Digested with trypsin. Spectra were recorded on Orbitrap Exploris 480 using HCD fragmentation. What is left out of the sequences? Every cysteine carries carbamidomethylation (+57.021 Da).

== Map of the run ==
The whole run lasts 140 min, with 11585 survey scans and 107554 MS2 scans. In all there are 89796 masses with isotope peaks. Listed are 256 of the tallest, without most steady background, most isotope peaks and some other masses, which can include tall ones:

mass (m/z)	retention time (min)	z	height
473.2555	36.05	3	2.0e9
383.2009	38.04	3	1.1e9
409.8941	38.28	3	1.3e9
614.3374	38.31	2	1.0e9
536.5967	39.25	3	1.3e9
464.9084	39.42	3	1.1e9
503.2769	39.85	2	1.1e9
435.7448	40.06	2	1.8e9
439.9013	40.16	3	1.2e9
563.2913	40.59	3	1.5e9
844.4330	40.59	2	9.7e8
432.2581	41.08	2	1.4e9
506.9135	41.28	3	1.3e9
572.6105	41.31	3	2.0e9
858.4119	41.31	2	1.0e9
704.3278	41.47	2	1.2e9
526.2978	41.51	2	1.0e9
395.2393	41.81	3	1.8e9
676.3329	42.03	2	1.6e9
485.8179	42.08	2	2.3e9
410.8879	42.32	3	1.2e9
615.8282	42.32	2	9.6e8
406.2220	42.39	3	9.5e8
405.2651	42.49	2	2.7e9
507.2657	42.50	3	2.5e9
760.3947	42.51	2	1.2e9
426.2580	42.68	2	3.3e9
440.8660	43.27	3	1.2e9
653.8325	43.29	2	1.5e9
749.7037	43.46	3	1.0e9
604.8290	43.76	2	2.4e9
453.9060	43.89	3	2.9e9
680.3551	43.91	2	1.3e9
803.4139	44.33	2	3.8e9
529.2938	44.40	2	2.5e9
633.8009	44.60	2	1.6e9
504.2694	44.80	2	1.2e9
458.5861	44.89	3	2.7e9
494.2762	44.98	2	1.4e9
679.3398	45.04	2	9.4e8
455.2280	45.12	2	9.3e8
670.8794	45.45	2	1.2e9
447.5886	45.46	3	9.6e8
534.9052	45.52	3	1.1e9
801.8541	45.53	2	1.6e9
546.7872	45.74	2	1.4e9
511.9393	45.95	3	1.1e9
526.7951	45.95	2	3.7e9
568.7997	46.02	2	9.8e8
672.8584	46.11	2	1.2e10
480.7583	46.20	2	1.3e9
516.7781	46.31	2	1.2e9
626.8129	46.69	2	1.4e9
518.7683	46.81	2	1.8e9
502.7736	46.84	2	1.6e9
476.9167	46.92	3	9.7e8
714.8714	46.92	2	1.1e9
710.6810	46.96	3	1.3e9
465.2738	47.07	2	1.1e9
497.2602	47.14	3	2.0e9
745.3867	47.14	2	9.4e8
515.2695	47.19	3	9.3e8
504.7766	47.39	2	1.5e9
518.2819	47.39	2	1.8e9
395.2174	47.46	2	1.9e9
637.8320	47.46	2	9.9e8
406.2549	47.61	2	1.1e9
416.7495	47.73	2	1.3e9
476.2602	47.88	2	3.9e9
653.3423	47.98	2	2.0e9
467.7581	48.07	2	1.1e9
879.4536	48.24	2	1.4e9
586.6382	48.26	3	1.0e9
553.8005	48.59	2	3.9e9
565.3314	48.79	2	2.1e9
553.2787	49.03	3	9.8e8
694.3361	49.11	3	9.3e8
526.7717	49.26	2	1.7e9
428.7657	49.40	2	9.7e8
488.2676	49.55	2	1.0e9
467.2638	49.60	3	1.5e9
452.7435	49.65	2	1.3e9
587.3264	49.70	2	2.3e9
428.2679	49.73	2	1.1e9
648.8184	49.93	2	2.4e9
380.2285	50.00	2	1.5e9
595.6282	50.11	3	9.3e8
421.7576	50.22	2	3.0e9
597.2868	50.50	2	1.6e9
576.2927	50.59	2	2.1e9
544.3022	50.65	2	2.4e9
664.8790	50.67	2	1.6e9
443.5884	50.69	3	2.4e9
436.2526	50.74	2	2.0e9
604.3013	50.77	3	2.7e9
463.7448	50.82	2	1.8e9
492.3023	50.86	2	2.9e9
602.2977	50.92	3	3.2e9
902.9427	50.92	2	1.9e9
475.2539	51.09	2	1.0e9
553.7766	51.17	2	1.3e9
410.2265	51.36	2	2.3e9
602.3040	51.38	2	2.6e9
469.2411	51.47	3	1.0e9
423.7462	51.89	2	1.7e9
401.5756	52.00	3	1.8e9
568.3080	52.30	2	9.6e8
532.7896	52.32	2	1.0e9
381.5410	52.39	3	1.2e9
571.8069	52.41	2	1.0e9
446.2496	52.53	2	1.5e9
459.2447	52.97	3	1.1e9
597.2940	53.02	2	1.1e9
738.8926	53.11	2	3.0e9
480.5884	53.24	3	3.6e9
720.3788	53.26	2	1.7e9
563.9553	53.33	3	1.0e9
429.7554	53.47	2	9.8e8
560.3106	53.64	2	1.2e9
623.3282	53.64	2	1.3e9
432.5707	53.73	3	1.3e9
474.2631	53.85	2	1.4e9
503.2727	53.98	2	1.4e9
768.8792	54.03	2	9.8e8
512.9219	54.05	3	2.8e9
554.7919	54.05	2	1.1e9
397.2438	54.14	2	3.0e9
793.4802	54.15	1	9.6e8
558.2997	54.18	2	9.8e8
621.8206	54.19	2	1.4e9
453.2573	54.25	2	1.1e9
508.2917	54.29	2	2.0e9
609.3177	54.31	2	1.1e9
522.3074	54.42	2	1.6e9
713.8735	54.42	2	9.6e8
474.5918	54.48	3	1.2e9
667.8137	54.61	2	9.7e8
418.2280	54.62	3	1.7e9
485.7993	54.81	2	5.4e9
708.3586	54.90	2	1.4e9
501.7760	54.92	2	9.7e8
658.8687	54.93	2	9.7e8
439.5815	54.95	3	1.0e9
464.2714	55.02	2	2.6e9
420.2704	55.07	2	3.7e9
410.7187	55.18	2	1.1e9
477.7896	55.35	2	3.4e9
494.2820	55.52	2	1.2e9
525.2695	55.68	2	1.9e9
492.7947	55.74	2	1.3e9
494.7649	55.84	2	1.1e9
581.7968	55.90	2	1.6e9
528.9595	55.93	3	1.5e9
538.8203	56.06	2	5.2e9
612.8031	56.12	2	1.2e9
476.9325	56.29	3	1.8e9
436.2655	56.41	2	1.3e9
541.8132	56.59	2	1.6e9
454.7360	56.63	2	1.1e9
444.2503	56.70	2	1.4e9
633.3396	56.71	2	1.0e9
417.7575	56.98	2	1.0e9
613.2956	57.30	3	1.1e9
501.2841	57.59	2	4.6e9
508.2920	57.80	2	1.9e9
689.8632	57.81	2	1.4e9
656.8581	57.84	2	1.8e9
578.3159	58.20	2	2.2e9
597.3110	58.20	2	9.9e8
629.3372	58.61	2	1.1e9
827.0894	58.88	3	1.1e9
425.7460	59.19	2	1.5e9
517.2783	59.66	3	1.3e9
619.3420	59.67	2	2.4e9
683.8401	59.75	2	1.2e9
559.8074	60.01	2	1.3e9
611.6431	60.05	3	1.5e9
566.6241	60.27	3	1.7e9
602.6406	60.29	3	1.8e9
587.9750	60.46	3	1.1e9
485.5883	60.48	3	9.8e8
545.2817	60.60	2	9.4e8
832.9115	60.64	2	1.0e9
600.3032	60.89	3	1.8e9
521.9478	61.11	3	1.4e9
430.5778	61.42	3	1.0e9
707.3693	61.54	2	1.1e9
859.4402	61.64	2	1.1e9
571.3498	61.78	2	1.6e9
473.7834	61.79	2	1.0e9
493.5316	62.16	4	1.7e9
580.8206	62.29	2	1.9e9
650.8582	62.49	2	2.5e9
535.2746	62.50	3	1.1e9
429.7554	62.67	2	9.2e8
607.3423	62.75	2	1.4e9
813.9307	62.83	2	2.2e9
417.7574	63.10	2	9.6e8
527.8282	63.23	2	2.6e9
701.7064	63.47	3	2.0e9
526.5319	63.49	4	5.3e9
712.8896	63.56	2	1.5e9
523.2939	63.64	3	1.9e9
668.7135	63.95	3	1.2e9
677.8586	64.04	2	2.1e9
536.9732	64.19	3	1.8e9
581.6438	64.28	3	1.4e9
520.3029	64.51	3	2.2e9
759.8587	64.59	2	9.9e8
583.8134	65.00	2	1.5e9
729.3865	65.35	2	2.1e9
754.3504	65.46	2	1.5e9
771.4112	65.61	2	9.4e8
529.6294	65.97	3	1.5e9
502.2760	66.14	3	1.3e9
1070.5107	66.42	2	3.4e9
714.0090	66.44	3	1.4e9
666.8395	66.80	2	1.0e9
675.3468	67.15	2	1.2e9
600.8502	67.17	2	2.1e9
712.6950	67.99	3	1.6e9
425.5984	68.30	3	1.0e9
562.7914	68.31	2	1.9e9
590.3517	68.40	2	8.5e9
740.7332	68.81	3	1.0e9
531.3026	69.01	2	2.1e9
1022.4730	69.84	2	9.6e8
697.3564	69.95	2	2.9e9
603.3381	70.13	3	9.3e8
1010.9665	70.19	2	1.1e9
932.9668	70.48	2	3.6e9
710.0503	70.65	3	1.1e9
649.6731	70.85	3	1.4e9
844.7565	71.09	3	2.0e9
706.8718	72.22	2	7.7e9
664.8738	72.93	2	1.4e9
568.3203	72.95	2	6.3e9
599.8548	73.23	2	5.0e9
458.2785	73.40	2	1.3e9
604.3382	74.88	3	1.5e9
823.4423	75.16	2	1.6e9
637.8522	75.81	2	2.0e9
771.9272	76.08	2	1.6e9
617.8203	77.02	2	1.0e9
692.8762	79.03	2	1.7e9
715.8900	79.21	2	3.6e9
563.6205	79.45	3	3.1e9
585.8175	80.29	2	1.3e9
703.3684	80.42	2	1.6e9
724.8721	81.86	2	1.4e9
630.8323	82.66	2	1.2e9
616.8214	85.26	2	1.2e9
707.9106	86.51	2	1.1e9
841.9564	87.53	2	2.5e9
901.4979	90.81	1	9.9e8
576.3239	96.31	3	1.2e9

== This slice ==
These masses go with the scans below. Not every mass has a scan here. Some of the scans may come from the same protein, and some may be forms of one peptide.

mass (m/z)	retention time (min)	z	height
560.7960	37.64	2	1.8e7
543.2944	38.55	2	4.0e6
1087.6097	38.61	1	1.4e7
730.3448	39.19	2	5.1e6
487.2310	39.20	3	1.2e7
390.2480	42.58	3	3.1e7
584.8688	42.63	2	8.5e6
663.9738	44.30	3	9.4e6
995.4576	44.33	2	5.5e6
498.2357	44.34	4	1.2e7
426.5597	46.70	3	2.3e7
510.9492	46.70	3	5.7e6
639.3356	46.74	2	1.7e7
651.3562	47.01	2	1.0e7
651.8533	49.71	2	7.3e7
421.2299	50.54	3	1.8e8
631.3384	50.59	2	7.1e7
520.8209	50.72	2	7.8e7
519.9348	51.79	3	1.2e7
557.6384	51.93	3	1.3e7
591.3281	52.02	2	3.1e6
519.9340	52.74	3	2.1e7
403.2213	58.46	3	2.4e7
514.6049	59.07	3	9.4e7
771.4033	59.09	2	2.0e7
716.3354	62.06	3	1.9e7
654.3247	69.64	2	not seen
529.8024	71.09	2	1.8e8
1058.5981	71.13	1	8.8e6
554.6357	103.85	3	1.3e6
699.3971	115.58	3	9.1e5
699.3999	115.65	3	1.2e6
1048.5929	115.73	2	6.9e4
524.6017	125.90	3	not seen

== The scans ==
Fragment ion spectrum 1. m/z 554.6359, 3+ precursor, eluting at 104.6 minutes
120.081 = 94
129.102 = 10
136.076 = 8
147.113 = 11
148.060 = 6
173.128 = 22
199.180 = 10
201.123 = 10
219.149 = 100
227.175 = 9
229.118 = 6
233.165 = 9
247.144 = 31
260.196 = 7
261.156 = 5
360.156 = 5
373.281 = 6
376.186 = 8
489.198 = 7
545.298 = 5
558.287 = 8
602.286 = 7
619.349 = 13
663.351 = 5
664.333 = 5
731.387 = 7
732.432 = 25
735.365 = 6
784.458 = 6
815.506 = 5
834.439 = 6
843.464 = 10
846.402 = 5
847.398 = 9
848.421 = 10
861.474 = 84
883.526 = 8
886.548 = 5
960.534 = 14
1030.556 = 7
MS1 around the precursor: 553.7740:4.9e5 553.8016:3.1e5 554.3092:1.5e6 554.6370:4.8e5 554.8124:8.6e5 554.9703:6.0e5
Top candidate: TAFNVVPVVAEVTGMK (fair)
Protein: Glycine zipper family protein (EAJ06_02945, A0A4Q5HI80, Bacteroides intestinalis), if the peptide is right
Identified fragments: 120.08 = imm F, 129.10 = y1-H2O, 147.11 = y1, 664.33 = y6, 735.37 = y7, 834.44 = y8, 1030.56 = y10

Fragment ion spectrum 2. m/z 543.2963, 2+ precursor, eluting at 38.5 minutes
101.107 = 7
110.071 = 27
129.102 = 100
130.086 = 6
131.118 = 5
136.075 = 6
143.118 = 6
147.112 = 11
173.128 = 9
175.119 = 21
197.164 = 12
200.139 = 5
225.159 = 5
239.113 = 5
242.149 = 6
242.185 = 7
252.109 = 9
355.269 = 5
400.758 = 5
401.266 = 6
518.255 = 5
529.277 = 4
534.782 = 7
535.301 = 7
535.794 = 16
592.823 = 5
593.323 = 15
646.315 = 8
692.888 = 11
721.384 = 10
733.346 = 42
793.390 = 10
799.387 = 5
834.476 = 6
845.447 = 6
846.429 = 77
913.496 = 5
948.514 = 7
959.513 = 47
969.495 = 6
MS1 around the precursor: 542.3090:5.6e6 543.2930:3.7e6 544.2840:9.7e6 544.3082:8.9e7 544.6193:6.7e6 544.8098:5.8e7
Top candidate: HNLPYQSVK (good)
Protein: WLM domain protein (BILFYP9_04093, A0A6N2X1C8, Bacteroides intestinalis)
Identified fragments: 101.11 = imm K, 110.07 = imm H, 129.10 = y1-H2O, 130.09 = y1-NH3, 136.08 = imm Y, 147.11 = y1, 252.11 = b2, 721.38 = y6, 834.48 = y7, 948.51 = y8

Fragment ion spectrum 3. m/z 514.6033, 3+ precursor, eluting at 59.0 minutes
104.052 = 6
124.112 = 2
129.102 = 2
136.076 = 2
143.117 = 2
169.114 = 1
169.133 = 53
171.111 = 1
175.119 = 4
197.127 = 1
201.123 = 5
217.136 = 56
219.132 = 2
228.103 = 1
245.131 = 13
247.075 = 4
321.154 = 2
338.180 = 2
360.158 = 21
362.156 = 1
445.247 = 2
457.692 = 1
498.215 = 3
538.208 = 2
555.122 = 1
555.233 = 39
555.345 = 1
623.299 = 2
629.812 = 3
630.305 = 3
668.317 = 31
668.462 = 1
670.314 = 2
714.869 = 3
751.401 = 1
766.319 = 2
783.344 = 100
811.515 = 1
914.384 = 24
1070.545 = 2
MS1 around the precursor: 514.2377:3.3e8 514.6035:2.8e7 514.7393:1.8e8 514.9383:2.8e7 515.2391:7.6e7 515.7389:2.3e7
Top candidate: IGIGMGYVKPEYSK (good)
Protein: Aminomethyltransferase (gcvT, A0A412PGZ2, Bacteroides intestinalis)
Identified fragments: 104.05 = imm M, 129.10 = y1-H2O, 136.08 = imm Y, 143.12 = a2, 171.11 = b2, 623.30 = y5, 629.81 = y11^2, 714.87 = y13^2, 751.40 = y6, 1070.55 = y9
Probably mixed in: LMDIGCYR (2+, m/z 514.24): 175.12 = y1, 245.13 = b2, 338.18 = y2, 360.16 = b3, 498.22 = y3, 555.23 = y4, 668.32 = y5, 783.34 = y6, 914.38 = y7

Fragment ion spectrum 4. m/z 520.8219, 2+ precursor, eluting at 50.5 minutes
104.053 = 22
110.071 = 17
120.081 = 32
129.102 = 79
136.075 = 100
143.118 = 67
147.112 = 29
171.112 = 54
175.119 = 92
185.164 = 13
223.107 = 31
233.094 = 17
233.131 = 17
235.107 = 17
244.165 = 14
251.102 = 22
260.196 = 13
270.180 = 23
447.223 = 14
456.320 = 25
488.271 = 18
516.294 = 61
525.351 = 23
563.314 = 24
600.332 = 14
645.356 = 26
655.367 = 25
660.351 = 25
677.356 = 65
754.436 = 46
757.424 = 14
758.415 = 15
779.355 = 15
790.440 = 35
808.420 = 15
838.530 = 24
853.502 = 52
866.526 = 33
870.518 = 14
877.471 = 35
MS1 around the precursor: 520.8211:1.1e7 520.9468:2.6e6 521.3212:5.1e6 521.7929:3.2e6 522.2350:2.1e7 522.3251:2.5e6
Top candidate: AVVVRPPFR (good)
Protein: Aminomethyltransferase (gcvT, A0A412PGZ2, Bacteroides intestinalis)
Identified fragments: 120.08 = imm F, 143.12 = a2, 171.11 = b2, 175.12 = y1, 270.18 = b3, 516.29 = y4, 525.35 = b5, 655.37 = y5-NH3, 754.44 = y6-NH3, 838.53 = a8, 853.50 = y7-NH3, 866.53 = b8, 870.52 = y7
Probably mixed in: YSINSLSTR (2+, m/z 520.77): 251.10 = b2, 563.31 = y5, 677.36 = y6, 790.44 = y7, 877.47 = y8

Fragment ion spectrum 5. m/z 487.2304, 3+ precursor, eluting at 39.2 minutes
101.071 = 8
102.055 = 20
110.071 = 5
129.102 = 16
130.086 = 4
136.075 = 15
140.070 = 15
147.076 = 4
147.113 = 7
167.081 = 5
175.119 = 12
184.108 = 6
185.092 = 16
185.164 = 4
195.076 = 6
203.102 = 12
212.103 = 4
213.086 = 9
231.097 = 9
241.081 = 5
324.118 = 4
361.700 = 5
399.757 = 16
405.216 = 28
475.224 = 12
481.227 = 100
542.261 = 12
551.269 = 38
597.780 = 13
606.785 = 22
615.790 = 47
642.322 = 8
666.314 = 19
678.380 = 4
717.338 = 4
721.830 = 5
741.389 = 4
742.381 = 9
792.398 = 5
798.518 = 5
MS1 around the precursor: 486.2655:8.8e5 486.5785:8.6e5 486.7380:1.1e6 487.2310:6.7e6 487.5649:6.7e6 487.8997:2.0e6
Top candidate: QTEEYSYRVER (firm)
Protein: Glycine zipper family protein (EAJ06_02945, A0A4Q5HI80, Bacteroides intestinalis)
Identified fragments: 101.07 = a1, 102.06 = imm E, 136.08 = imm Y, 175.12 = y1, 203.10 = internal-TE-CO, 212.10 = b2-H2O, 213.09 = b2-NH3, 231.10 = internal-TE, 361.70 = y5^2, 405.22 = y6^2, 481.23 = parent-H2O^3, 542.26 = y8-H2O^2, 551.27 = y8^2, 606.79 = y9-H2O^2, 615.79 = y9^2, 666.31 = y10^2, 792.40 = y6-NH3

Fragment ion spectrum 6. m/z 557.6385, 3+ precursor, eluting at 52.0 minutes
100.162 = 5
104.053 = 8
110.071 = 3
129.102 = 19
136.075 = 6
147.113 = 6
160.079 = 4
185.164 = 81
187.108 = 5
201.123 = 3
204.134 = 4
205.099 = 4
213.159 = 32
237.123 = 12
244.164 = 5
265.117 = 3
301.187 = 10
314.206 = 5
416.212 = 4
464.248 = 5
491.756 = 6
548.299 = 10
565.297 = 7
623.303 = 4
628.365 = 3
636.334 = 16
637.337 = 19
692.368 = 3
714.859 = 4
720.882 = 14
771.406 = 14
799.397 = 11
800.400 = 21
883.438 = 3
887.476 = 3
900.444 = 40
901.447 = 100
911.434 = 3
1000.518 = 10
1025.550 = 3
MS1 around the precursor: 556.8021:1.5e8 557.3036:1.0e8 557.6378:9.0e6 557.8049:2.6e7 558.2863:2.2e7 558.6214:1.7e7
Top candidate: KIGIGMGYVKPEYSK picked at isotope +1 (fair)
Protein: Aminomethyltransferase (gcvT, A0A412PGZ2, Bacteroides intestinalis), if the peptide is right
Identified fragments: 104.05 = imm M, 129.10 = y1-H2O, 136.08 = imm Y, 147.11 = y1, 623.30 = y5, 714.86 = y13^2, 771.41 = y14^2

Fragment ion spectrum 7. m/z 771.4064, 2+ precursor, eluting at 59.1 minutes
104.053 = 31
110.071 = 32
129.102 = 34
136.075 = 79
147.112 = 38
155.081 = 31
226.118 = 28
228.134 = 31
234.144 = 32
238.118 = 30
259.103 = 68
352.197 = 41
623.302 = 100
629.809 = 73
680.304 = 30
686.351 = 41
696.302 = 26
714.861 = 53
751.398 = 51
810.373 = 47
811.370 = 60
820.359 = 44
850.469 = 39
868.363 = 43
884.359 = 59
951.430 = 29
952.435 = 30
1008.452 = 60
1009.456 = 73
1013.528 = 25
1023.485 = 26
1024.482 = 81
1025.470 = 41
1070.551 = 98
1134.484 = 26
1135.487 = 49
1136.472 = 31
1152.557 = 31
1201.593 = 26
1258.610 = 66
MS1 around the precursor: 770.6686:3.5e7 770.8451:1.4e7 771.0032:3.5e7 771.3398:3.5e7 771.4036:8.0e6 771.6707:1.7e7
Same neutral mass as scan 3, in a different charge state and at about the same time. Recurring here: that scan's y5, y6, y9, y11^2 and y13^2.
Top candidate: IGIGMGYVKPEYSK (firm)
Protein: Aminomethyltransferase (gcvT, A0A412PGZ2, Bacteroides intestinalis)
Identified fragments: 104.05 = imm M, 129.10 = y1-H2O, 136.08 = imm Y, 147.11 = y1, 228.13 = internal-GIG, 234.14 = y2, 623.30 = y5, 629.81 = y11^2, 686.35 = y12^2, 714.86 = y13^2, 751.40 = y6, 850.47 = y7, 1013.53 = y8, 1070.55 = y9, 1201.59 = y10, 1258.61 = y11
Probably mixed in: TLHPDNMAAGPASYGM(ox)TDTMGR (3+, m/z 770.67): 352.20 = b3, 680.30 = y6, 884.36 = y8, 951.43 = b9, 1008.45 = b10

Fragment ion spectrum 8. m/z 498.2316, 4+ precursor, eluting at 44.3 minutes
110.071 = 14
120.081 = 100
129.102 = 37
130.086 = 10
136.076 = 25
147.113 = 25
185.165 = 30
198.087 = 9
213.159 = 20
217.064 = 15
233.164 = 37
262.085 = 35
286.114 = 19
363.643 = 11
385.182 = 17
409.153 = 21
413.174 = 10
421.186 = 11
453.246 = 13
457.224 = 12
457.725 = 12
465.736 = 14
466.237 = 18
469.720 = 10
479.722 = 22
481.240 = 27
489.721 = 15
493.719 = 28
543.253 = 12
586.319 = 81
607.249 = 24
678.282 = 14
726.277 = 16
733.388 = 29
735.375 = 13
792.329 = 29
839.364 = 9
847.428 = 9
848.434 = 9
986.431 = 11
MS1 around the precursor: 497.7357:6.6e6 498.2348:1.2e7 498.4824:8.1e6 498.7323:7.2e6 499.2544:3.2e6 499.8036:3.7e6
Top candidate: FIDDSRDHVINAGENCK (good)
Protein: Glycine zipper family protein (EAJ06_02945, A0A4Q5HI80, Bacteroides intestinalis)
Identified fragments: 110.07 = imm H, 120.08 = imm F, 129.10 = y1-H2O, 130.09 = y1-NH3, 147.11 = y1, 233.16 = a2, 421.19 = y3, 493.72 = b8^2, 543.25 = b9^2, 607.25 = y5, 678.28 = y6, 792.33 = y7, 986.43 = b8
Probably mixed in: M(ox)NFPENVK (2+, m/z 497.74): 262.09 = b2, 409.15 = b3, 586.32 = y5, 733.39 = y6, 847.43 = y7

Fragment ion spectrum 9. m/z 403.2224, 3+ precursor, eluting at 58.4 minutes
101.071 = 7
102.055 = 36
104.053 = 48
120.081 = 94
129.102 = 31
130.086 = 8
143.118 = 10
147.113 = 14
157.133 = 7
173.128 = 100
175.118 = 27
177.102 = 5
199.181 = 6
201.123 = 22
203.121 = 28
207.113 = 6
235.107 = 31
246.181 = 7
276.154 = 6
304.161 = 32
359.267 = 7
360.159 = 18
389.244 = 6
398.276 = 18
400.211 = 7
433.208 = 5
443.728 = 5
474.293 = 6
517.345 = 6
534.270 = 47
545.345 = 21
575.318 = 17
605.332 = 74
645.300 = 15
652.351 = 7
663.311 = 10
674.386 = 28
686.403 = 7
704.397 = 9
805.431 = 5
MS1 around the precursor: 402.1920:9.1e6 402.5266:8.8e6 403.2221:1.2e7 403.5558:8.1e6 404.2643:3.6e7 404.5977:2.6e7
Top candidate: KLVGFEMVER (good)
Protein: Aminomethyltransferase (gcvT, A0A412PGZ2, Bacteroides intestinalis)
Identified fragments: 102.06 = imm E, 104.05 = imm M, 120.08 = imm F, 175.12 = y1, 304.16 = y2, 360.16 = internal-EMV, 398.28 = b4, 433.21 = internal-VGFE, 517.35 = a5, 534.27 = y4, 545.35 = b5, 645.30 = y5-H2O, 663.31 = y5, 674.39 = b6, 805.43 = b7

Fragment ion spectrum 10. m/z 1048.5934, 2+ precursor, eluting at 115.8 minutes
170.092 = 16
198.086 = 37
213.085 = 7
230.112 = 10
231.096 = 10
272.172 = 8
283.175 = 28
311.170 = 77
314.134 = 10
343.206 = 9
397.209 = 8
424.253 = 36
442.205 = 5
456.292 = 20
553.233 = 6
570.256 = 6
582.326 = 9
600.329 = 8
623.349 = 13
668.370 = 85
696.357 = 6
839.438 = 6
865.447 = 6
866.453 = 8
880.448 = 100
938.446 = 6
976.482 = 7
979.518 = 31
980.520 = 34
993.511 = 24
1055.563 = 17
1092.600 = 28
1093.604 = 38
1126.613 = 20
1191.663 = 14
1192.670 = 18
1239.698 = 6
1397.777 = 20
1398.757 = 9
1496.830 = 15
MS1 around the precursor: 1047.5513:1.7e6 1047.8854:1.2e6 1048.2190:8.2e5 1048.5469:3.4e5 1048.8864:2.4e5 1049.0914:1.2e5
Top candidate: GSAIGTIVGTIAGAAIANAATAPK (tentative)
Protein: Glycine zipper family protein (EAJ06_02945, A0A4Q5HI80, Bacteroides intestinalis), if the peptide is right
Identified fragments: 198.09 = b3-H2O, 311.17 = b4-H2O, 582.33 = b7-H2O, 600.33 = b7, 1126.61 = y13, 1239.70 = y14, 1397.78 = y16, 1496.83 = y17

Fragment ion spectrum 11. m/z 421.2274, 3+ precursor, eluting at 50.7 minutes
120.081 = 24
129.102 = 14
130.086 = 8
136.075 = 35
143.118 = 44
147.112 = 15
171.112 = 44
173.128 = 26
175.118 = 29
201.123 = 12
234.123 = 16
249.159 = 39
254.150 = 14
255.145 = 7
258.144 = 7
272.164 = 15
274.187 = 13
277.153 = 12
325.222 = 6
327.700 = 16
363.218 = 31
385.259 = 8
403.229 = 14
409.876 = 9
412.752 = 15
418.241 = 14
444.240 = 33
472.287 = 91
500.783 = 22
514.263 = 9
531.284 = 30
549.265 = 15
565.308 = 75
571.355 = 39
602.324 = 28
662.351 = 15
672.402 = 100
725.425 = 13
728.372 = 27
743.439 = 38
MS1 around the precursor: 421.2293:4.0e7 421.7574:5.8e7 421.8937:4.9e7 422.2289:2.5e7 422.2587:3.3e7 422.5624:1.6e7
Top candidate: NFINRPMLEK (good)
Protein: Aminomethyltransferase (gcvT, A0A412PGZ2, Bacteroides intestinalis)
Identified fragments: 120.08 = imm F, 129.10 = y1-H2O, 130.09 = y1-NH3, 147.11 = y1, 234.12 = a2, 258.14 = y2-H2O, 444.24 = y7^2, 500.78 = y8^2, 565.31 = y9-H2O^2
Probably mixed in: VATVSLPR (2+, m/z 421.76): 171.11 = b2, 175.12 = y1, 472.29 = y4, 571.36 = y5, 672.40 = y6, 743.44 = y7

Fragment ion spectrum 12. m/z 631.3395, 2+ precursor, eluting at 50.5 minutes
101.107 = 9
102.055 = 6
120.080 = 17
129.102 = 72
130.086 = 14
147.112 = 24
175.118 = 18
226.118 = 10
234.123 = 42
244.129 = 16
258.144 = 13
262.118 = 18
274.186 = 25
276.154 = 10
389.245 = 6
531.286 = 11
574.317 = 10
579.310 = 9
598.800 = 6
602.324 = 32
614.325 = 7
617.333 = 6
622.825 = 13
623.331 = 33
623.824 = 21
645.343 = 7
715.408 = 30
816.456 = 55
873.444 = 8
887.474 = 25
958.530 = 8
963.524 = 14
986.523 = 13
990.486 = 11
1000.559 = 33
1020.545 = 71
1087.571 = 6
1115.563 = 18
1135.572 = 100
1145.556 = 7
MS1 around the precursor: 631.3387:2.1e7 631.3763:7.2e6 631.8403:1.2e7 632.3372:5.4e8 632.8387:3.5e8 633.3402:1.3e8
Top candidate: NFINRPMLEK (firm)
Protein: Aminomethyltransferase (gcvT, A0A412PGZ2, Bacteroides intestinalis)
Identified fragments: 101.11 = imm K, 102.06 = imm E, 120.08 = imm F, 129.10 = y1-H2O, 130.09 = y1-NH3, 147.11 = y1, 234.12 = a2, 258.14 = y2-H2O, 262.12 = b2, 276.15 = y2, 574.32 = y9^2, 617.33 = y5, 622.83 = parent-NH3^2, 645.34 = b5, 873.44 = b7, 887.47 = y7, 958.53 = a8, 986.52 = b8, 1000.56 = y8, 1087.57 = a9, 1115.56 = b9
Probably mixed in: KDGFTLAQEVR (2+, m/z 632.34): 175.12 = y1, 244.13 = b2, 274.19 = y2, 531.29 = y4, 602.32 = y5, 715.41 = y6, 816.46 = y7, 963.52 = y8, 990.49 = b9, 1020.55 = y9, 1135.57 = y10

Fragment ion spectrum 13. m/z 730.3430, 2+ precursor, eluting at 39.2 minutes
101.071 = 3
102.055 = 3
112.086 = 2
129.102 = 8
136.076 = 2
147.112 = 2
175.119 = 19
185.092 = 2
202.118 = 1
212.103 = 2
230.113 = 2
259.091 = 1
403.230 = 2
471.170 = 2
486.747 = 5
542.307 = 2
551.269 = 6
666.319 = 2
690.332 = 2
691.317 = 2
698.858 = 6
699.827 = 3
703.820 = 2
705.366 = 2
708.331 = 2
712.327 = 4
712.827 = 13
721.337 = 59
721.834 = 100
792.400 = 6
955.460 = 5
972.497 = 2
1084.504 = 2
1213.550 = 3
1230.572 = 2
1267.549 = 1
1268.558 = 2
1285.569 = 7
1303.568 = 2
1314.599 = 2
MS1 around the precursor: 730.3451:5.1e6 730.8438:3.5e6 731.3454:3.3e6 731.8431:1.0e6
The same neutral mass as scan 5, at another charge and at about the same time. Shared peaks include scan 5's y1, y8^2 and y10^2.
Top candidate: QTEEYSYRVER (firm)
Protein: Glycine zipper family protein (EAJ06_02945, A0A4Q5HI80, Bacteroides intestinalis)
Identified fragments: 101.07 = a1, 102.06 = imm E, 112.09 = imm R-NH3, 136.08 = imm Y, 175.12 = y1, 202.12 = a2, 212.10 = b2-H2O, 230.11 = b2, 259.09 = internal-EE, 403.23 = y3, 471.17 = b4-NH3, 486.75 = y7^2, 542.31 = y4-NH3, 551.27 = y8^2, 666.32 = y10^2, 705.37 = y5-NH3, 721.34 = parent-H2O^2, 721.83 = parent-NH3^2, 792.40 = y6-NH3, 955.46 = y7-NH3, 972.50 = y7, 1084.50 = y8-NH3, 1213.55 = y9-NH3, 1230.57 = y9, 1267.55 = b10-H2O, 1268.56 = b10-H2O isotope, 1285.57 = b10, 1314.60 = y10-NH3

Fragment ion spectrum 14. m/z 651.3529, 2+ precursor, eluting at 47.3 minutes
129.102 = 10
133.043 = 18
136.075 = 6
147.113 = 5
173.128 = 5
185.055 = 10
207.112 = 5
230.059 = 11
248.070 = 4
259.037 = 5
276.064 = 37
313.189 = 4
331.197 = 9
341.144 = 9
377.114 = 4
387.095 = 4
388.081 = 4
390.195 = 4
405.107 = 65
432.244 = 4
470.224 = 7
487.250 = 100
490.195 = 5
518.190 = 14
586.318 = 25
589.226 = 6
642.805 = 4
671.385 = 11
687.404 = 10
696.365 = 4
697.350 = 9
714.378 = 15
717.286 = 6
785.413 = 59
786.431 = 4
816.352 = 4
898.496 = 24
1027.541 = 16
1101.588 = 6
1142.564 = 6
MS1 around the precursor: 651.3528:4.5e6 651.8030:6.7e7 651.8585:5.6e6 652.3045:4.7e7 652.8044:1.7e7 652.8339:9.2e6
Top candidate: VTSNNVAALTPSK (good)
Protein: Aminomethyltransferase (gcvT, A0A412PGZ2, Bacteroides intestinalis)
Identified fragments: 129.10 = y1-H2O, 147.11 = y1, 173.13 = a2, 313.19 = y3-H2O, 331.20 = y3, 432.24 = y4, 687.40 = y7, 1101.59 = y11
Probably mixed in: CDELAQVPNEK (2+, m/z 651.80): 276.06 = b2, 390.20 = y3, 405.11 = b3, 487.25 = y4, 518.19 = b4, 586.32 = y5, 589.23 = b5, 714.38 = y6, 717.29 = b6, 785.41 = y7, 816.35 = b7, 898.50 = y8, 1027.54 = y9, 1142.56 = y10

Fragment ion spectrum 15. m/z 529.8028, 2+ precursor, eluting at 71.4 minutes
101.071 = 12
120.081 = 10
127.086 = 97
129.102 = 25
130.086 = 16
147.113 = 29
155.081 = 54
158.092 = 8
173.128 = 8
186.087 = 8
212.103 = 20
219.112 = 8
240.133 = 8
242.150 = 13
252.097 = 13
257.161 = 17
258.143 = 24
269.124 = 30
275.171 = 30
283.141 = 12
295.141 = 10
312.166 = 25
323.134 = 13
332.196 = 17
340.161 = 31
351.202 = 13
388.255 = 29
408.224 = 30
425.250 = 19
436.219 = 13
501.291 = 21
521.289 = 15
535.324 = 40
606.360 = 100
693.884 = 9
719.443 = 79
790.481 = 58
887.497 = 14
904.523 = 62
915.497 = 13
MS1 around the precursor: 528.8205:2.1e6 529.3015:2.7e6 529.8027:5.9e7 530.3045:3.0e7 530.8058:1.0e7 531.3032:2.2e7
Top candidate: GPNALAFLQK (firm)
Protein: Aminomethyltransferase (gcvT, A0A412PGZ2, Bacteroides intestinalis)
Identified fragments: 101.07 = imm Q, 120.08 = imm F, 127.09 = a2, 129.10 = y1-H2O, 130.09 = y1-NH3, 147.11 = y1, 155.08 = b2, 158.09 = internal-NA-CO, 186.09 = internal-NA, 212.10 = internal-PN, 219.11 = internal-AF, 242.15 = internal-LQ, 252.10 = b3-NH3, 257.16 = y2-H2O, 258.14 = y2-NH3, 269.12 = b3, 275.17 = y2, 283.14 = internal-PNA, 312.17 = a4, 323.13 = b4-NH3, 332.20 = internal-LAF, 340.16 = b4, 388.26 = y3, 436.22 = b5-NH3, 501.29 = y9^2, 521.29 = parent-NH3^2, 535.32 = y4, 606.36 = y5, 719.44 = y6, 790.48 = y7, 887.50 = y8-NH3, 904.52 = y8

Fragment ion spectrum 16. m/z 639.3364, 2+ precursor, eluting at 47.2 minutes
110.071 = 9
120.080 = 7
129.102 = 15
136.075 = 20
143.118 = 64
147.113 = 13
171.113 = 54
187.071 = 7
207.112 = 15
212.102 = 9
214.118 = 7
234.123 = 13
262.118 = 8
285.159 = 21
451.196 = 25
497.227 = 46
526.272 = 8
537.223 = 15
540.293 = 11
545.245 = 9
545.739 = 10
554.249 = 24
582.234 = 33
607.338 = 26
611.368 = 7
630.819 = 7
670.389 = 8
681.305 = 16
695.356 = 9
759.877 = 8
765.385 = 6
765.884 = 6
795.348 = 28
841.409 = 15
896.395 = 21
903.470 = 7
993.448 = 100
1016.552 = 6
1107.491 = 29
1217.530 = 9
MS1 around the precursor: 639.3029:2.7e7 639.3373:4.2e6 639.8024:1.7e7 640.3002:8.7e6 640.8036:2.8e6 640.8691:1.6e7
Against scan 12, this peptide measures about 15.99 Da heavier. The peaks in common include that scan's b2 and y1. Moved by the same mass: that scan's y7 to 903.47, y8 to 1016.55.
Top candidate: NFINRPM(ox)LEK (good)
Protein: Aminomethyltransferase (gcvT, A0A412PGZ2, Bacteroides intestinalis)
Identified fragments: 120.08 = imm F, 129.10 = y1-H2O, 147.11 = y1, 234.12 = a2, 262.12 = b2, 607.34 = parent-CH4SO^2, 630.82 = parent-NH3^2, 903.47 = y7, 1016.55 = y8
Probably mixed in: AVNPTNVMGCSK (2+, m/z 639.30): 171.11 = b2, 451.20 = y4, 582.23 = y5, 681.31 = y6, 795.35 = y7, 896.40 = y8, 993.45 = y9, 1107.49 = y10

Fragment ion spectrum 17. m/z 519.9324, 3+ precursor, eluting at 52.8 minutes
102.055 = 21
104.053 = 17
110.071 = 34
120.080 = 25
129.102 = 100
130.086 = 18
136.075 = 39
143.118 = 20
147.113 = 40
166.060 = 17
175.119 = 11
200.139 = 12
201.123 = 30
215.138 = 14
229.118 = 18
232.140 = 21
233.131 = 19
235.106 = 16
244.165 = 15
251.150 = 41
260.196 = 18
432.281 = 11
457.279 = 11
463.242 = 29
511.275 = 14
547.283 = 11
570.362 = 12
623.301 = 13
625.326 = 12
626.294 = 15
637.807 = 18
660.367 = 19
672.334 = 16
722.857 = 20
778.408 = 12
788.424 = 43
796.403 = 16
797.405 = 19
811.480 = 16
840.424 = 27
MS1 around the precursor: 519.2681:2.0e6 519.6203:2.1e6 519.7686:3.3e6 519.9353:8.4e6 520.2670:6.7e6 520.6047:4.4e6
Compared with scan 7, the neutral mass is about 15.98 Da heavier. Shared peaks include scan 7's y1 and y5. Moved by the same mass, divided by the ion's charge: scan 7's y11^2 to 637.81, y13^2 to 722.86.
Top candidate: IGIGM(ox)GYVKPEYSK (fair); or TLKGM(ox)FWYRDPK (speculative)
Protein: Aminomethyltransferase (gcvT, A0A412PGZ2, Bacteroides intestinalis), if the peptide is right
Identified fragments (best match): 102.06 = imm E, 104.05 = imm M, 129.10 = y1-H2O, 130.09 = y1-NH3, 136.08 = imm Y, 143.12 = a2, 147.11 = y1, 623.30 = y5, 637.81 = y11^2, 722.86 = y13^2

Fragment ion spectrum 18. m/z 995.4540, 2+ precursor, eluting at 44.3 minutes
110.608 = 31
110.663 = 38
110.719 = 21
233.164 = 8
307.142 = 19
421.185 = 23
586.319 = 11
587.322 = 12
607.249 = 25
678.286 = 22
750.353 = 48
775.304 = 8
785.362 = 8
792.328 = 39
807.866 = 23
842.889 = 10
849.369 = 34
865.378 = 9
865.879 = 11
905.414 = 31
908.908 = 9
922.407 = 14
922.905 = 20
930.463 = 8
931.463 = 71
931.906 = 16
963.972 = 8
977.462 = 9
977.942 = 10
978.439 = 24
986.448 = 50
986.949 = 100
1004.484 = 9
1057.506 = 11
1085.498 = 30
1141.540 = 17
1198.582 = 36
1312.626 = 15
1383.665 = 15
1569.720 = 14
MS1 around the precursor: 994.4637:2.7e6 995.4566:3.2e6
The same neutral mass as scan 8, at another charge and at about the same time. The peaks in common include that scan's y3, y5, y6 and y7.
Top candidate: FIDDSRDHVINAGENCK (firm)
Protein: Glycine zipper family protein (EAJ06_02945, A0A4Q5HI80, Bacteroides intestinalis)
Identified fragments: 233.16 = a2, 307.14 = y2, 421.19 = y3, 607.25 = y5, 678.29 = y6, 750.35 = y13^2, 775.30 = y7-NH3, 785.36 = b14^2, 792.33 = y7, 807.87 = y14^2, 849.37 = b7, 865.38 = y15^2, 865.88 = y15^2 isotope, 905.41 = y8, 922.41 = b16^2, 922.91 = b16^2 isotope, 986.95 = parent-NH3^2, 1004.48 = y9, 1057.51 = a9, 1085.50 = b9, 1141.54 = y10, 1198.58 = b10, 1312.63 = b11, 1383.67 = b12, 1569.72 = b14

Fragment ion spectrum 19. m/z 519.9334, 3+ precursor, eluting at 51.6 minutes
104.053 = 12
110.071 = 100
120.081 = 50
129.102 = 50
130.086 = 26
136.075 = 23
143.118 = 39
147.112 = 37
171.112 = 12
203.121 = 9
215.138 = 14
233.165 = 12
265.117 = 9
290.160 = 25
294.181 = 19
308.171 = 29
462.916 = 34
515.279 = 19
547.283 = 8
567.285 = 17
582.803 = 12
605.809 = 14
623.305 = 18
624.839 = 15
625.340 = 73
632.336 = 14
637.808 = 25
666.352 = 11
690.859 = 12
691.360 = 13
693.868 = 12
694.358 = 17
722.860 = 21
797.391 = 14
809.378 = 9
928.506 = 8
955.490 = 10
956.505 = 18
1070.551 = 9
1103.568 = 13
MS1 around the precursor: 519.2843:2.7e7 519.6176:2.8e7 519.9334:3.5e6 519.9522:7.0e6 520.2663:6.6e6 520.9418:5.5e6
Against scan 7, this peptide measures about 15.98 Da heavier. The peaks in common include scan 7's y1, y5 and y9. Moved by the same mass, divided by the ion's charge: that scan's y11^2 to 637.81, y12^2 to 694.36, y13^2 to 722.86.
Top candidate: IGIGM(ox)GYVKPEYSK (good)
Protein: Aminomethyltransferase (gcvT, A0A412PGZ2, Bacteroides intestinalis)
Identified fragments: 104.05 = imm M, 129.10 = y1-H2O, 130.09 = y1-NH3, 136.08 = imm Y, 143.12 = a2, 147.11 = y1, 171.11 = b2, 605.81 = y11-CH4SO^2, 623.31 = y5, 637.81 = y11^2, 690.86 = y13-CH4SO^2, 691.36 = y13-CH4SO^2 isotope, 694.36 = y12^2, 722.86 = y13^2, 1070.55 = y9

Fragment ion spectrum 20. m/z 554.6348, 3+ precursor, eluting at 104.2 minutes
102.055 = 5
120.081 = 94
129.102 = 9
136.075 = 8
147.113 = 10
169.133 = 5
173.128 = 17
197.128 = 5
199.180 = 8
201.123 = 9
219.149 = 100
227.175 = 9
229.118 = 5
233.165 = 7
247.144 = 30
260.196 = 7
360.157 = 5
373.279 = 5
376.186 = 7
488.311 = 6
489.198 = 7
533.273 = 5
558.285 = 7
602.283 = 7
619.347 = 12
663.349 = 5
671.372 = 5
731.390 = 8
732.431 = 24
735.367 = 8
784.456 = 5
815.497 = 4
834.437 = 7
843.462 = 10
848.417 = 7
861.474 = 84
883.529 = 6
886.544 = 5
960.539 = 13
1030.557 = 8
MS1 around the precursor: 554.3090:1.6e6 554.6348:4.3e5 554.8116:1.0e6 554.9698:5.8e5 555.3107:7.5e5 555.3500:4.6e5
Top candidate: TAFNVVPVVAEVTGMK (good)
Protein: Glycine zipper family protein (EAJ06_02945, A0A4Q5HI80, Bacteroides intestinalis)
Identified fragments: 102.06 = imm E, 120.08 = imm F, 129.10 = y1-H2O, 147.11 = y1, 533.27 = b5, 735.37 = y7, 834.44 = y8, 1030.56 = y10
Probably mixed in: FVELMDILK (2+, m/z 554.31): 247.14 = b2, 260.20 = y2, 373.28 = y3, 376.19 = b3, 619.35 = y5, 732.43 = y6, 848.42 = b7, 861.47 = y7, 960.54 = y8

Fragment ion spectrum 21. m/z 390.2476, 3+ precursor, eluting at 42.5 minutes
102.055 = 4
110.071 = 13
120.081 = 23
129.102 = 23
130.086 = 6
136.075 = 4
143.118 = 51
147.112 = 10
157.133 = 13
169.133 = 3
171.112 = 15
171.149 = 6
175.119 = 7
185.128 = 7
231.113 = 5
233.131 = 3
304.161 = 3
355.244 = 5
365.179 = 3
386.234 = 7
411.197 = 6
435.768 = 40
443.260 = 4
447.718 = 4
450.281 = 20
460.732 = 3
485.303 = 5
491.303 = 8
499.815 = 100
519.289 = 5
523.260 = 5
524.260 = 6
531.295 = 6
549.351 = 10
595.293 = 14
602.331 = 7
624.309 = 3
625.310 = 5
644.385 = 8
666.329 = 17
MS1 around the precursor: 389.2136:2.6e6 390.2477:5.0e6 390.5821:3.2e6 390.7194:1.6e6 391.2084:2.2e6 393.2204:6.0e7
Top candidate: AVVVRPPFRK (firm)
Protein: Aminomethyltransferase (gcvT, A0A412PGZ2, Bacteroides intestinalis)
Identified fragments: 120.08 = imm F, 129.10 = y1-H2O, 130.09 = y1-NH3, 143.12 = a2, 147.11 = y1, 171.11 = b2, 355.24 = internal-VVR, 450.28 = y3, 491.30 = y8-NH3^2, 499.82 = y8^2, 549.35 = y9^2, 644.39 = y5

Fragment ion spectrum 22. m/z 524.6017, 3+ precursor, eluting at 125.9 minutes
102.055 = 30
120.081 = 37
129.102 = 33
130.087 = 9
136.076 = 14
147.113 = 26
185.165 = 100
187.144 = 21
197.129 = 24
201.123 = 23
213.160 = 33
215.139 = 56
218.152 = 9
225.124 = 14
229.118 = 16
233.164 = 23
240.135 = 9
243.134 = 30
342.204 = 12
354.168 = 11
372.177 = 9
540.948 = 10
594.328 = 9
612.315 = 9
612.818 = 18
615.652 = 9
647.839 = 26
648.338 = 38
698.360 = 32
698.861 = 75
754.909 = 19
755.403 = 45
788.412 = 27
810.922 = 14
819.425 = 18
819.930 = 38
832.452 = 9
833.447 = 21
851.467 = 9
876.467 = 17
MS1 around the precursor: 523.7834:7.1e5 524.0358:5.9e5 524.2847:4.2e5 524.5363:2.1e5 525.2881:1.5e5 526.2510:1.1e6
Top candidate: not identified

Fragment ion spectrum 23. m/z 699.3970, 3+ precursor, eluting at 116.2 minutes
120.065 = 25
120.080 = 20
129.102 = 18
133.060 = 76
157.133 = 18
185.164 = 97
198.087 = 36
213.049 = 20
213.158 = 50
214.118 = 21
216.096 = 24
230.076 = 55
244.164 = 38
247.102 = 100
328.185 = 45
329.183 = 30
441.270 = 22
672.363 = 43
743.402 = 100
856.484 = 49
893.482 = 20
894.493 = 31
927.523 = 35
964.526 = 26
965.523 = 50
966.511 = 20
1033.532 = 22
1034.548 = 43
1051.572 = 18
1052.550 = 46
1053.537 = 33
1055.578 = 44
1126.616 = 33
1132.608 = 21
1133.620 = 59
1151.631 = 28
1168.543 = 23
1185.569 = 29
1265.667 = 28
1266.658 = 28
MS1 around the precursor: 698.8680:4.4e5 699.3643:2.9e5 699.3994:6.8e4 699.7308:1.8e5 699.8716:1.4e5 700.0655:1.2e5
Top candidate: GSAIGTIVGTIAGAAIANAATAPK (good)
Protein: Glycine zipper family protein (EAJ06_02945, A0A4Q5HI80, Bacteroides intestinalis)
Identified fragments: 129.10 = y1-H2O, 198.09 = b3-H2O, 216.10 = b3, 244.16 = y2, 329.18 = b4, 672.36 = y7, 743.40 = y8, 856.48 = y9, 927.52 = y10, 1055.58 = y12, 1126.62 = y13, 1151.63 = b14-H2O
Probably mixed in: VLDLIAHMASVNN (2+, m/z 698.87): 133.06 = y1, 213.16 = b2, 247.10 = y2, 328.19 = b3, 441.27 = b4, 893.48 = b8, 964.53 = b9

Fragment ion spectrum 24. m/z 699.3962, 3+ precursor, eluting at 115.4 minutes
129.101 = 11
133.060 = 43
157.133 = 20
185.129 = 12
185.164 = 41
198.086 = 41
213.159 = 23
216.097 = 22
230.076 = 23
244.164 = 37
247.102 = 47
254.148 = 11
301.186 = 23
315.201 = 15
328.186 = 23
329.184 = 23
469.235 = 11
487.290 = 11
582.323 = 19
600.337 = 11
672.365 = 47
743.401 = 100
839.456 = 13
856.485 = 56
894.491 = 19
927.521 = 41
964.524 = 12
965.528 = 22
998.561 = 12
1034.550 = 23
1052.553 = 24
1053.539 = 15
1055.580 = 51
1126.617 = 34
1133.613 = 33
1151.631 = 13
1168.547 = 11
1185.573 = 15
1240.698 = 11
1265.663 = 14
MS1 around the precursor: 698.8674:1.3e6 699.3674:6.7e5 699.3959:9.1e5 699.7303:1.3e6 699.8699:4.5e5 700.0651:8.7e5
Same precursor as scan 23. Recurring here: that scan's b4, y2, y7, y8, y9, y10, y12 and y13.
Top candidate: GSAIGTIVGTIAGAAIANAATAPK (firm)
Protein: Glycine zipper family protein (EAJ06_02945, A0A4Q5HI80, Bacteroides intestinalis)
Identified fragments: 129.10 = y1-H2O, 157.13 = internal-AI-CO, 185.13 = internal-AI, 185.16 = internal-IV-CO, 198.09 = b3-H2O, 213.16 = internal-IV, 216.10 = b3, 244.16 = y2, 301.19 = a4, 315.20 = y3, 329.18 = b4, 469.24 = b6-H2O, 487.29 = y5, 582.32 = b7-H2O, 600.34 = b7, 672.37 = y7, 743.40 = y8, 839.46 = b10-H2O, 856.49 = y9, 927.52 = y10, 998.56 = y11, 1055.58 = y12, 1126.62 = y13, 1151.63 = b14-H2O

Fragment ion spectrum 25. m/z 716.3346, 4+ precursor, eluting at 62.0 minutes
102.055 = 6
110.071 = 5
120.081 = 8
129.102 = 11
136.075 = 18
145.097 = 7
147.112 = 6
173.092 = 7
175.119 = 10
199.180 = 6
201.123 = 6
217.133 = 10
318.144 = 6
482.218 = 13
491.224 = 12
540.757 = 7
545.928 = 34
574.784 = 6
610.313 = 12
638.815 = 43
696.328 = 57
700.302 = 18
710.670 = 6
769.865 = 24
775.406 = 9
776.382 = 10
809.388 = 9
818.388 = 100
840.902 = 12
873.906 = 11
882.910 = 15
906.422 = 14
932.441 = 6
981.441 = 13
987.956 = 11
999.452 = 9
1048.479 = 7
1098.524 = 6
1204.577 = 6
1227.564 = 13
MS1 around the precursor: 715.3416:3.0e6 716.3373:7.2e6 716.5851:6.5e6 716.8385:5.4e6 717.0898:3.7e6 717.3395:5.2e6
Top candidate: unidentified

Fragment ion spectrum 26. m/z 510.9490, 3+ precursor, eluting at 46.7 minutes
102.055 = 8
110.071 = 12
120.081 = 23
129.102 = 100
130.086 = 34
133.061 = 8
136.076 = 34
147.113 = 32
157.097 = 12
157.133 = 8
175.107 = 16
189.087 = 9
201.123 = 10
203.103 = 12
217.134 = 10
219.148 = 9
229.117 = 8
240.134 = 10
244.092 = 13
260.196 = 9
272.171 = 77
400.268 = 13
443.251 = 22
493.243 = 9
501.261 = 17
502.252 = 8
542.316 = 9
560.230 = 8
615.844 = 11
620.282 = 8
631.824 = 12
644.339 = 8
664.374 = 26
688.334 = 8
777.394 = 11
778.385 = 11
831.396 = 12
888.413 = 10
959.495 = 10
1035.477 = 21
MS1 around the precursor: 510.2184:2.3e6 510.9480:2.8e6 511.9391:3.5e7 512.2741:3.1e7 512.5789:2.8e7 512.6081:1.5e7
Top candidate: TTPFTEKHISLGAK picked at isotope +1 (good)
Protein: Aminomethyltransferase (gcvT, A0A412PGZ2, Bacteroides intestinalis)
Identified fragments: 102.06 = imm E, 110.07 = imm H, 120.08 = imm F, 129.10 = y1-H2O, 130.09 = y1-NH3, 147.11 = y1, 175.11 = a2, 201.12 = y2-NH3, 203.10 = b2, 443.25 = y12^3, 542.32 = y10^2, 615.84 = y11^2, 664.37 = y12^2

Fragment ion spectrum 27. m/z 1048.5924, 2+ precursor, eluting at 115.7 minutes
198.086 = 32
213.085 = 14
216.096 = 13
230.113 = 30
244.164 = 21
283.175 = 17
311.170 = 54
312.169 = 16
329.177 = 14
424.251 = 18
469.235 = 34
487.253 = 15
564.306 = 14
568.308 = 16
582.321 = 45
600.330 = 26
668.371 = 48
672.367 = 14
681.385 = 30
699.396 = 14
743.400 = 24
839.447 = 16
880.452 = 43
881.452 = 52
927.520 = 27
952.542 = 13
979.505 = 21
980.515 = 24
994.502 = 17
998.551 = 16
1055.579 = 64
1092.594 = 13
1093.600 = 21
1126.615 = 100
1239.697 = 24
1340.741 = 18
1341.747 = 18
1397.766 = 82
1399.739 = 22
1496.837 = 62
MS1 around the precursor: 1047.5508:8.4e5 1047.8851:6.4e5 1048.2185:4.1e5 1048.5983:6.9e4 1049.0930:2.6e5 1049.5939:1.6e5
The same neutral mass as scan 23, at another charge. Shared peaks include scan 23's b3, b4, y2, y7, y8, y10, y12 and y13.
Top candidate: GSAIGTIVGTIAGAAIANAATAPK (firm)
Protein: Glycine zipper family protein (EAJ06_02945, A0A4Q5HI80, Bacteroides intestinalis)
Identified fragments: 198.09 = b3-H2O, 216.10 = b3, 244.16 = y2, 311.17 = b4-H2O, 329.18 = b4, 469.24 = b6-H2O, 487.25 = b6, 582.32 = b7-H2O, 600.33 = b7, 672.37 = y7, 681.39 = b8-H2O, 699.40 = b8, 743.40 = y8, 839.45 = b10-H2O, 927.52 = y10, 952.54 = b11-H2O, 998.55 = y11, 1055.58 = y12, 1126.62 = y13, 1239.70 = y14, 1340.74 = y15, 1341.75 = y15 isotope, 1397.77 = y16, 1496.84 = y17

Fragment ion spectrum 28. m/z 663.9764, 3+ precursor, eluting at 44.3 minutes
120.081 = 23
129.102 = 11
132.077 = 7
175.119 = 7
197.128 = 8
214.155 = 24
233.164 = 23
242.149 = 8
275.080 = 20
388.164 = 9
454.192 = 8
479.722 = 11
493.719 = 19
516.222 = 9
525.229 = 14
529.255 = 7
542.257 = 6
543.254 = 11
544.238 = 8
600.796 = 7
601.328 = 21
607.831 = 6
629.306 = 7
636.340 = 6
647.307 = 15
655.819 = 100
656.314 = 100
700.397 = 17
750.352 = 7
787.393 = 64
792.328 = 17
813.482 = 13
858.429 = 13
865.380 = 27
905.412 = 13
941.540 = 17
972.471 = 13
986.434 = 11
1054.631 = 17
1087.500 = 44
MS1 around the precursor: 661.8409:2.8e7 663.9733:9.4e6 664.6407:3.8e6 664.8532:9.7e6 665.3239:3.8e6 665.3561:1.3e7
Same neutral mass as scan 8, in a different charge state and at about the same time. Shared peaks include that scan's b8, b8^2, b9^2 and y7.
Top candidate: FIDDSRDHVINAGENCK (good)
Protein: Glycine zipper family protein (EAJ06_02945, A0A4Q5HI80, Bacteroides intestinalis)
Identified fragments: 120.08 = imm F, 129.10 = y1-H2O, 233.16 = a2, 493.72 = b8^2, 543.25 = b9^2, 750.35 = y13^2, 792.33 = y7, 865.38 = y15^2, 905.41 = y8, 986.43 = b8
Probably mixed in: NCLQIVGPGDKK (2+, m/z 664.85): 275.08 = b2, 388.16 = b3, 516.22 = b4, 601.33 = y6, 629.31 = b5, 700.40 = y7, 813.48 = y8, 941.54 = y9

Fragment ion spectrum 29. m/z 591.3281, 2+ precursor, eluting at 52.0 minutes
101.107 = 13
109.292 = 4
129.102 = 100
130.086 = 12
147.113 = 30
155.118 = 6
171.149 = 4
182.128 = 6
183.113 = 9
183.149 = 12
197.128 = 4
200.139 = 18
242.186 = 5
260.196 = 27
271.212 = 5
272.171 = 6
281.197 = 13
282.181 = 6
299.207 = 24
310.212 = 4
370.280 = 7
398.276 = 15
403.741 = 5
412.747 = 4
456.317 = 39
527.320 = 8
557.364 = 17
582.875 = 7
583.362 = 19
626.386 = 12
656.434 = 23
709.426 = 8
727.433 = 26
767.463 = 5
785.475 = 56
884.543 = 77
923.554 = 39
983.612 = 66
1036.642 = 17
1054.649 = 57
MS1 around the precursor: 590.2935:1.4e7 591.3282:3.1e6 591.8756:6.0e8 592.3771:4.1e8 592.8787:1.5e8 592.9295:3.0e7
Top candidate: unknown
Seems to contain ions of: KAVVEVTPVLK (2+, m/z 591.88): 147.11 = y1, 200.14 = b2, 260.20 = y2, 299.21 = b3, 398.28 = b4, 456.32 = y4, 527.32 = b5, 557.36 = y5, 626.39 = b6, 656.43 = y6, 727.43 = b7, 785.48 = y7, 884.54 = y8, 923.55 = b9, 983.61 = y9, 1036.64 = b10, 1054.65 = y10

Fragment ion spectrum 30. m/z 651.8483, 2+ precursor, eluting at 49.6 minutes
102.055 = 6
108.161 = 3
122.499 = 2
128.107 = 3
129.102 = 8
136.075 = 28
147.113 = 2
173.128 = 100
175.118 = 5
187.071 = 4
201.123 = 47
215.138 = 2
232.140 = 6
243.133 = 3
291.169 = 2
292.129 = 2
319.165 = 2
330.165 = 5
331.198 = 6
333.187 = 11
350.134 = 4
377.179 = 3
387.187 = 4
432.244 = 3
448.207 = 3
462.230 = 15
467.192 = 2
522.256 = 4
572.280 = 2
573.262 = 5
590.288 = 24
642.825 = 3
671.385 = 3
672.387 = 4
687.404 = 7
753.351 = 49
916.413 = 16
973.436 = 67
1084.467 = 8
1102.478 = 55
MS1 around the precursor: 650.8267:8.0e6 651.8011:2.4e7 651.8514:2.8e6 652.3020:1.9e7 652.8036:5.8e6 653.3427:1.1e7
Top candidate: VTSN(deam)NVAALTPSK (speculative); or VTSNN(deam)VAALTPSK (speculative)
Protein: Aminomethyltransferase (gcvT, A0A412PGZ2, Bacteroides intestinalis), if the peptide is right
Identified fragments (best match): 129.10 = y1-H2O, 147.11 = y1, 173.13 = a2, 201.12 = b2, 331.20 = y3, 432.24 = y4, 687.40 = y7

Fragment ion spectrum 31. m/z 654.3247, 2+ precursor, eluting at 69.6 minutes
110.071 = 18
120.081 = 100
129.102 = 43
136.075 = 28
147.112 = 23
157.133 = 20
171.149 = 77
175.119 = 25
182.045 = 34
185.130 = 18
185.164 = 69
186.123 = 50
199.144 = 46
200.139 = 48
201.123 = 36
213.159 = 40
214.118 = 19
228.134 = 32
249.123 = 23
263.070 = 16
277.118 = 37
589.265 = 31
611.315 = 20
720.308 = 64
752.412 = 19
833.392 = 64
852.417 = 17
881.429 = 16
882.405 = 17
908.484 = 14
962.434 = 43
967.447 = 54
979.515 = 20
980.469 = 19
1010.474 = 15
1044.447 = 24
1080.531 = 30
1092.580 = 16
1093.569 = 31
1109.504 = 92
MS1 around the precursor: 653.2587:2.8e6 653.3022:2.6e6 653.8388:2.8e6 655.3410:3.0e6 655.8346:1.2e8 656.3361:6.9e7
Top candidate: VVFEIMNEGNR (firm)
Protein: Glycine zipper family protein (EAJ06_02945, A0A4Q5HI80, Bacteroides intestinalis)
Identified fragments: 120.08 = imm F, 171.15 = a2, 175.12 = y1, 199.14 = b2, 589.27 = y5, 720.31 = y6, 833.39 = y7, 962.43 = y8, 1109.50 = y9

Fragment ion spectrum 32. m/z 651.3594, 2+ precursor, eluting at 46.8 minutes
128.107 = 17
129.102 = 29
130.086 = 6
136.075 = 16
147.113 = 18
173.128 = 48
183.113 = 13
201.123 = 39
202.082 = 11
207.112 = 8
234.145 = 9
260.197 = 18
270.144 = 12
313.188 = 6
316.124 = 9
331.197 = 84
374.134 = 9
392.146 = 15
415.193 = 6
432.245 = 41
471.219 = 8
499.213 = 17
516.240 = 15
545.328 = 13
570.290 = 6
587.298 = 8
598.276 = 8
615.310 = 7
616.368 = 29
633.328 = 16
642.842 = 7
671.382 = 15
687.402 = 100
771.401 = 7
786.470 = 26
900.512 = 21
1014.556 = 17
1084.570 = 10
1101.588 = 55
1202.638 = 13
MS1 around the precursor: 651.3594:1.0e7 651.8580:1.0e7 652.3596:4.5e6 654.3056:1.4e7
The same precursor as scan 14. Shared peaks include that scan's y1, y3, y4, y7 and y11.
Top candidate: VTSNNVAALTPSK (firm)
Protein: Aminomethyltransferase (gcvT, A0A412PGZ2, Bacteroides intestinalis)
Identified fragments: 129.10 = y1-H2O, 130.09 = y1-NH3, 147.11 = y1, 173.13 = a2, 183.11 = b2-H2O, 201.12 = b2, 202.08 = internal-SN, 234.15 = y2, 270.14 = b3-H2O, 313.19 = y3-H2O, 316.12 = internal-SNN, 331.20 = y3, 415.19 = internal-SNNV, 432.25 = y4, 499.21 = b5-NH3, 516.24 = b5, 545.33 = y5, 598.28 = b6-NH3, 615.31 = b6, 616.37 = y6, 642.84 = parent-NH3^2, 687.40 = y7, 786.47 = y8, 900.51 = y9, 1014.56 = y10, 1084.57 = y11-NH3, 1101.59 = y11, 1202.64 = y12

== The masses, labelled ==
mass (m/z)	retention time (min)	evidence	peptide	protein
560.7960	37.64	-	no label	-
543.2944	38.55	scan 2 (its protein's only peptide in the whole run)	HNLPYQSVK	WLM domain protein (A0A6N2X1C8) (rests on one peptide)
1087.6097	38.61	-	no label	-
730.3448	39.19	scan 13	QTEEYSYRVER	Glycine zipper family protein (A0A4Q5HI80)
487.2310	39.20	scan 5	QTEEYSYRVER	Glycine zipper family protein (A0A4Q5HI80)
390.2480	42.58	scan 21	AVVVRPPFRK	gcvT
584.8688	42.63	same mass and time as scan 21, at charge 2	AVVVRPPFRK	gcvT
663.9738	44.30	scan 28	FIDDSRDHVINAGENCK	Glycine zipper family protein (A0A4Q5HI80)
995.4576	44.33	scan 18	FIDDSRDHVINAGENCK	Glycine zipper family protein (A0A4Q5HI80)
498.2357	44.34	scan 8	FIDDSRDHVINAGENCK	Glycine zipper family protein (A0A4Q5HI80)
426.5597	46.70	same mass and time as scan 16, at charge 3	NFINRPM(ox)LEK	gcvT
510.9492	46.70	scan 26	TTPFTEKHISLGAK picked at isotope +1	gcvT
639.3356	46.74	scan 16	NFINRPM(ox)LEK	gcvT
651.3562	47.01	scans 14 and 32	VTSNNVAALTPSK	gcvT
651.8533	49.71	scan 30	VTSN(deam)NVAALTPSK (only a guess)	gcvT, if the peptide is right
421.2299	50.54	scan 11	NFINRPMLEK	gcvT
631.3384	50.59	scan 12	NFINRPMLEK	gcvT
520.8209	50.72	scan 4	AVVVRPPFR	gcvT
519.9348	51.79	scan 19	IGIGM(ox)GYVKPEYSK	gcvT
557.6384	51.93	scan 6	KIGIGMGYVKPEYSK picked at isotope +1 (uncertain)	gcvT, if the peptide is right
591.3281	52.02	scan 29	no label	-
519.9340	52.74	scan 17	IGIGM(ox)GYVKPEYSK (uncertain)	gcvT, if the peptide is right
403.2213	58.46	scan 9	KLVGFEMVER	gcvT
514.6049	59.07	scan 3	IGIGMGYVKPEYSK	gcvT
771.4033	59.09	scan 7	IGIGMGYVKPEYSK	gcvT
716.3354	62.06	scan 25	no label	-
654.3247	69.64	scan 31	VVFEIMNEGNR	Glycine zipper family protein (A0A4Q5HI80)
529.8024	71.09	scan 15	GPNALAFLQK	gcvT
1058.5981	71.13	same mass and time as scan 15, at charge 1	GPNALAFLQK	gcvT
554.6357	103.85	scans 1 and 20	TAFNVVPVVAEVTGMK	Glycine zipper family protein (A0A4Q5HI80)
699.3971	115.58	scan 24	GSAIGTIVGTIAGAAIANAATAPK	Glycine zipper family protein (A0A4Q5HI80)
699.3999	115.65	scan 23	GSAIGTIVGTIAGAAIANAATAPK	Glycine zipper family protein (A0A4Q5HI80)
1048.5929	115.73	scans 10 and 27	GSAIGTIVGTIAGAAIANAATAPK	Glycine zipper family protein (A0A4Q5HI80)
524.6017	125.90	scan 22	no label	-

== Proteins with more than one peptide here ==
- Scans 3, 4, 7, 9, 11, 12, 14, 15, 16, 19, 21, 26 and 32: 8 peptides of Aminomethyltransferase (gcvT, A0A412PGZ2, Bacteroides intestinalis). These scans cover residues 3-16, 58-80, 265-274, 283-292, 323-336 and 352-361 of its 361 residues. Scans 6, 17 and 30 may belong here too.
- Scans 5, 8, 13, 18, 20, 23, 24, 27, 28 and 31: 5 peptides of Glycine zipper family protein (EAJ06_02945, A0A4Q5HI80, Bacteroides intestinalis). These scans cover residues 66-100 and 126-169 of its 230 residues. Scans 1 and 10 may belong here too.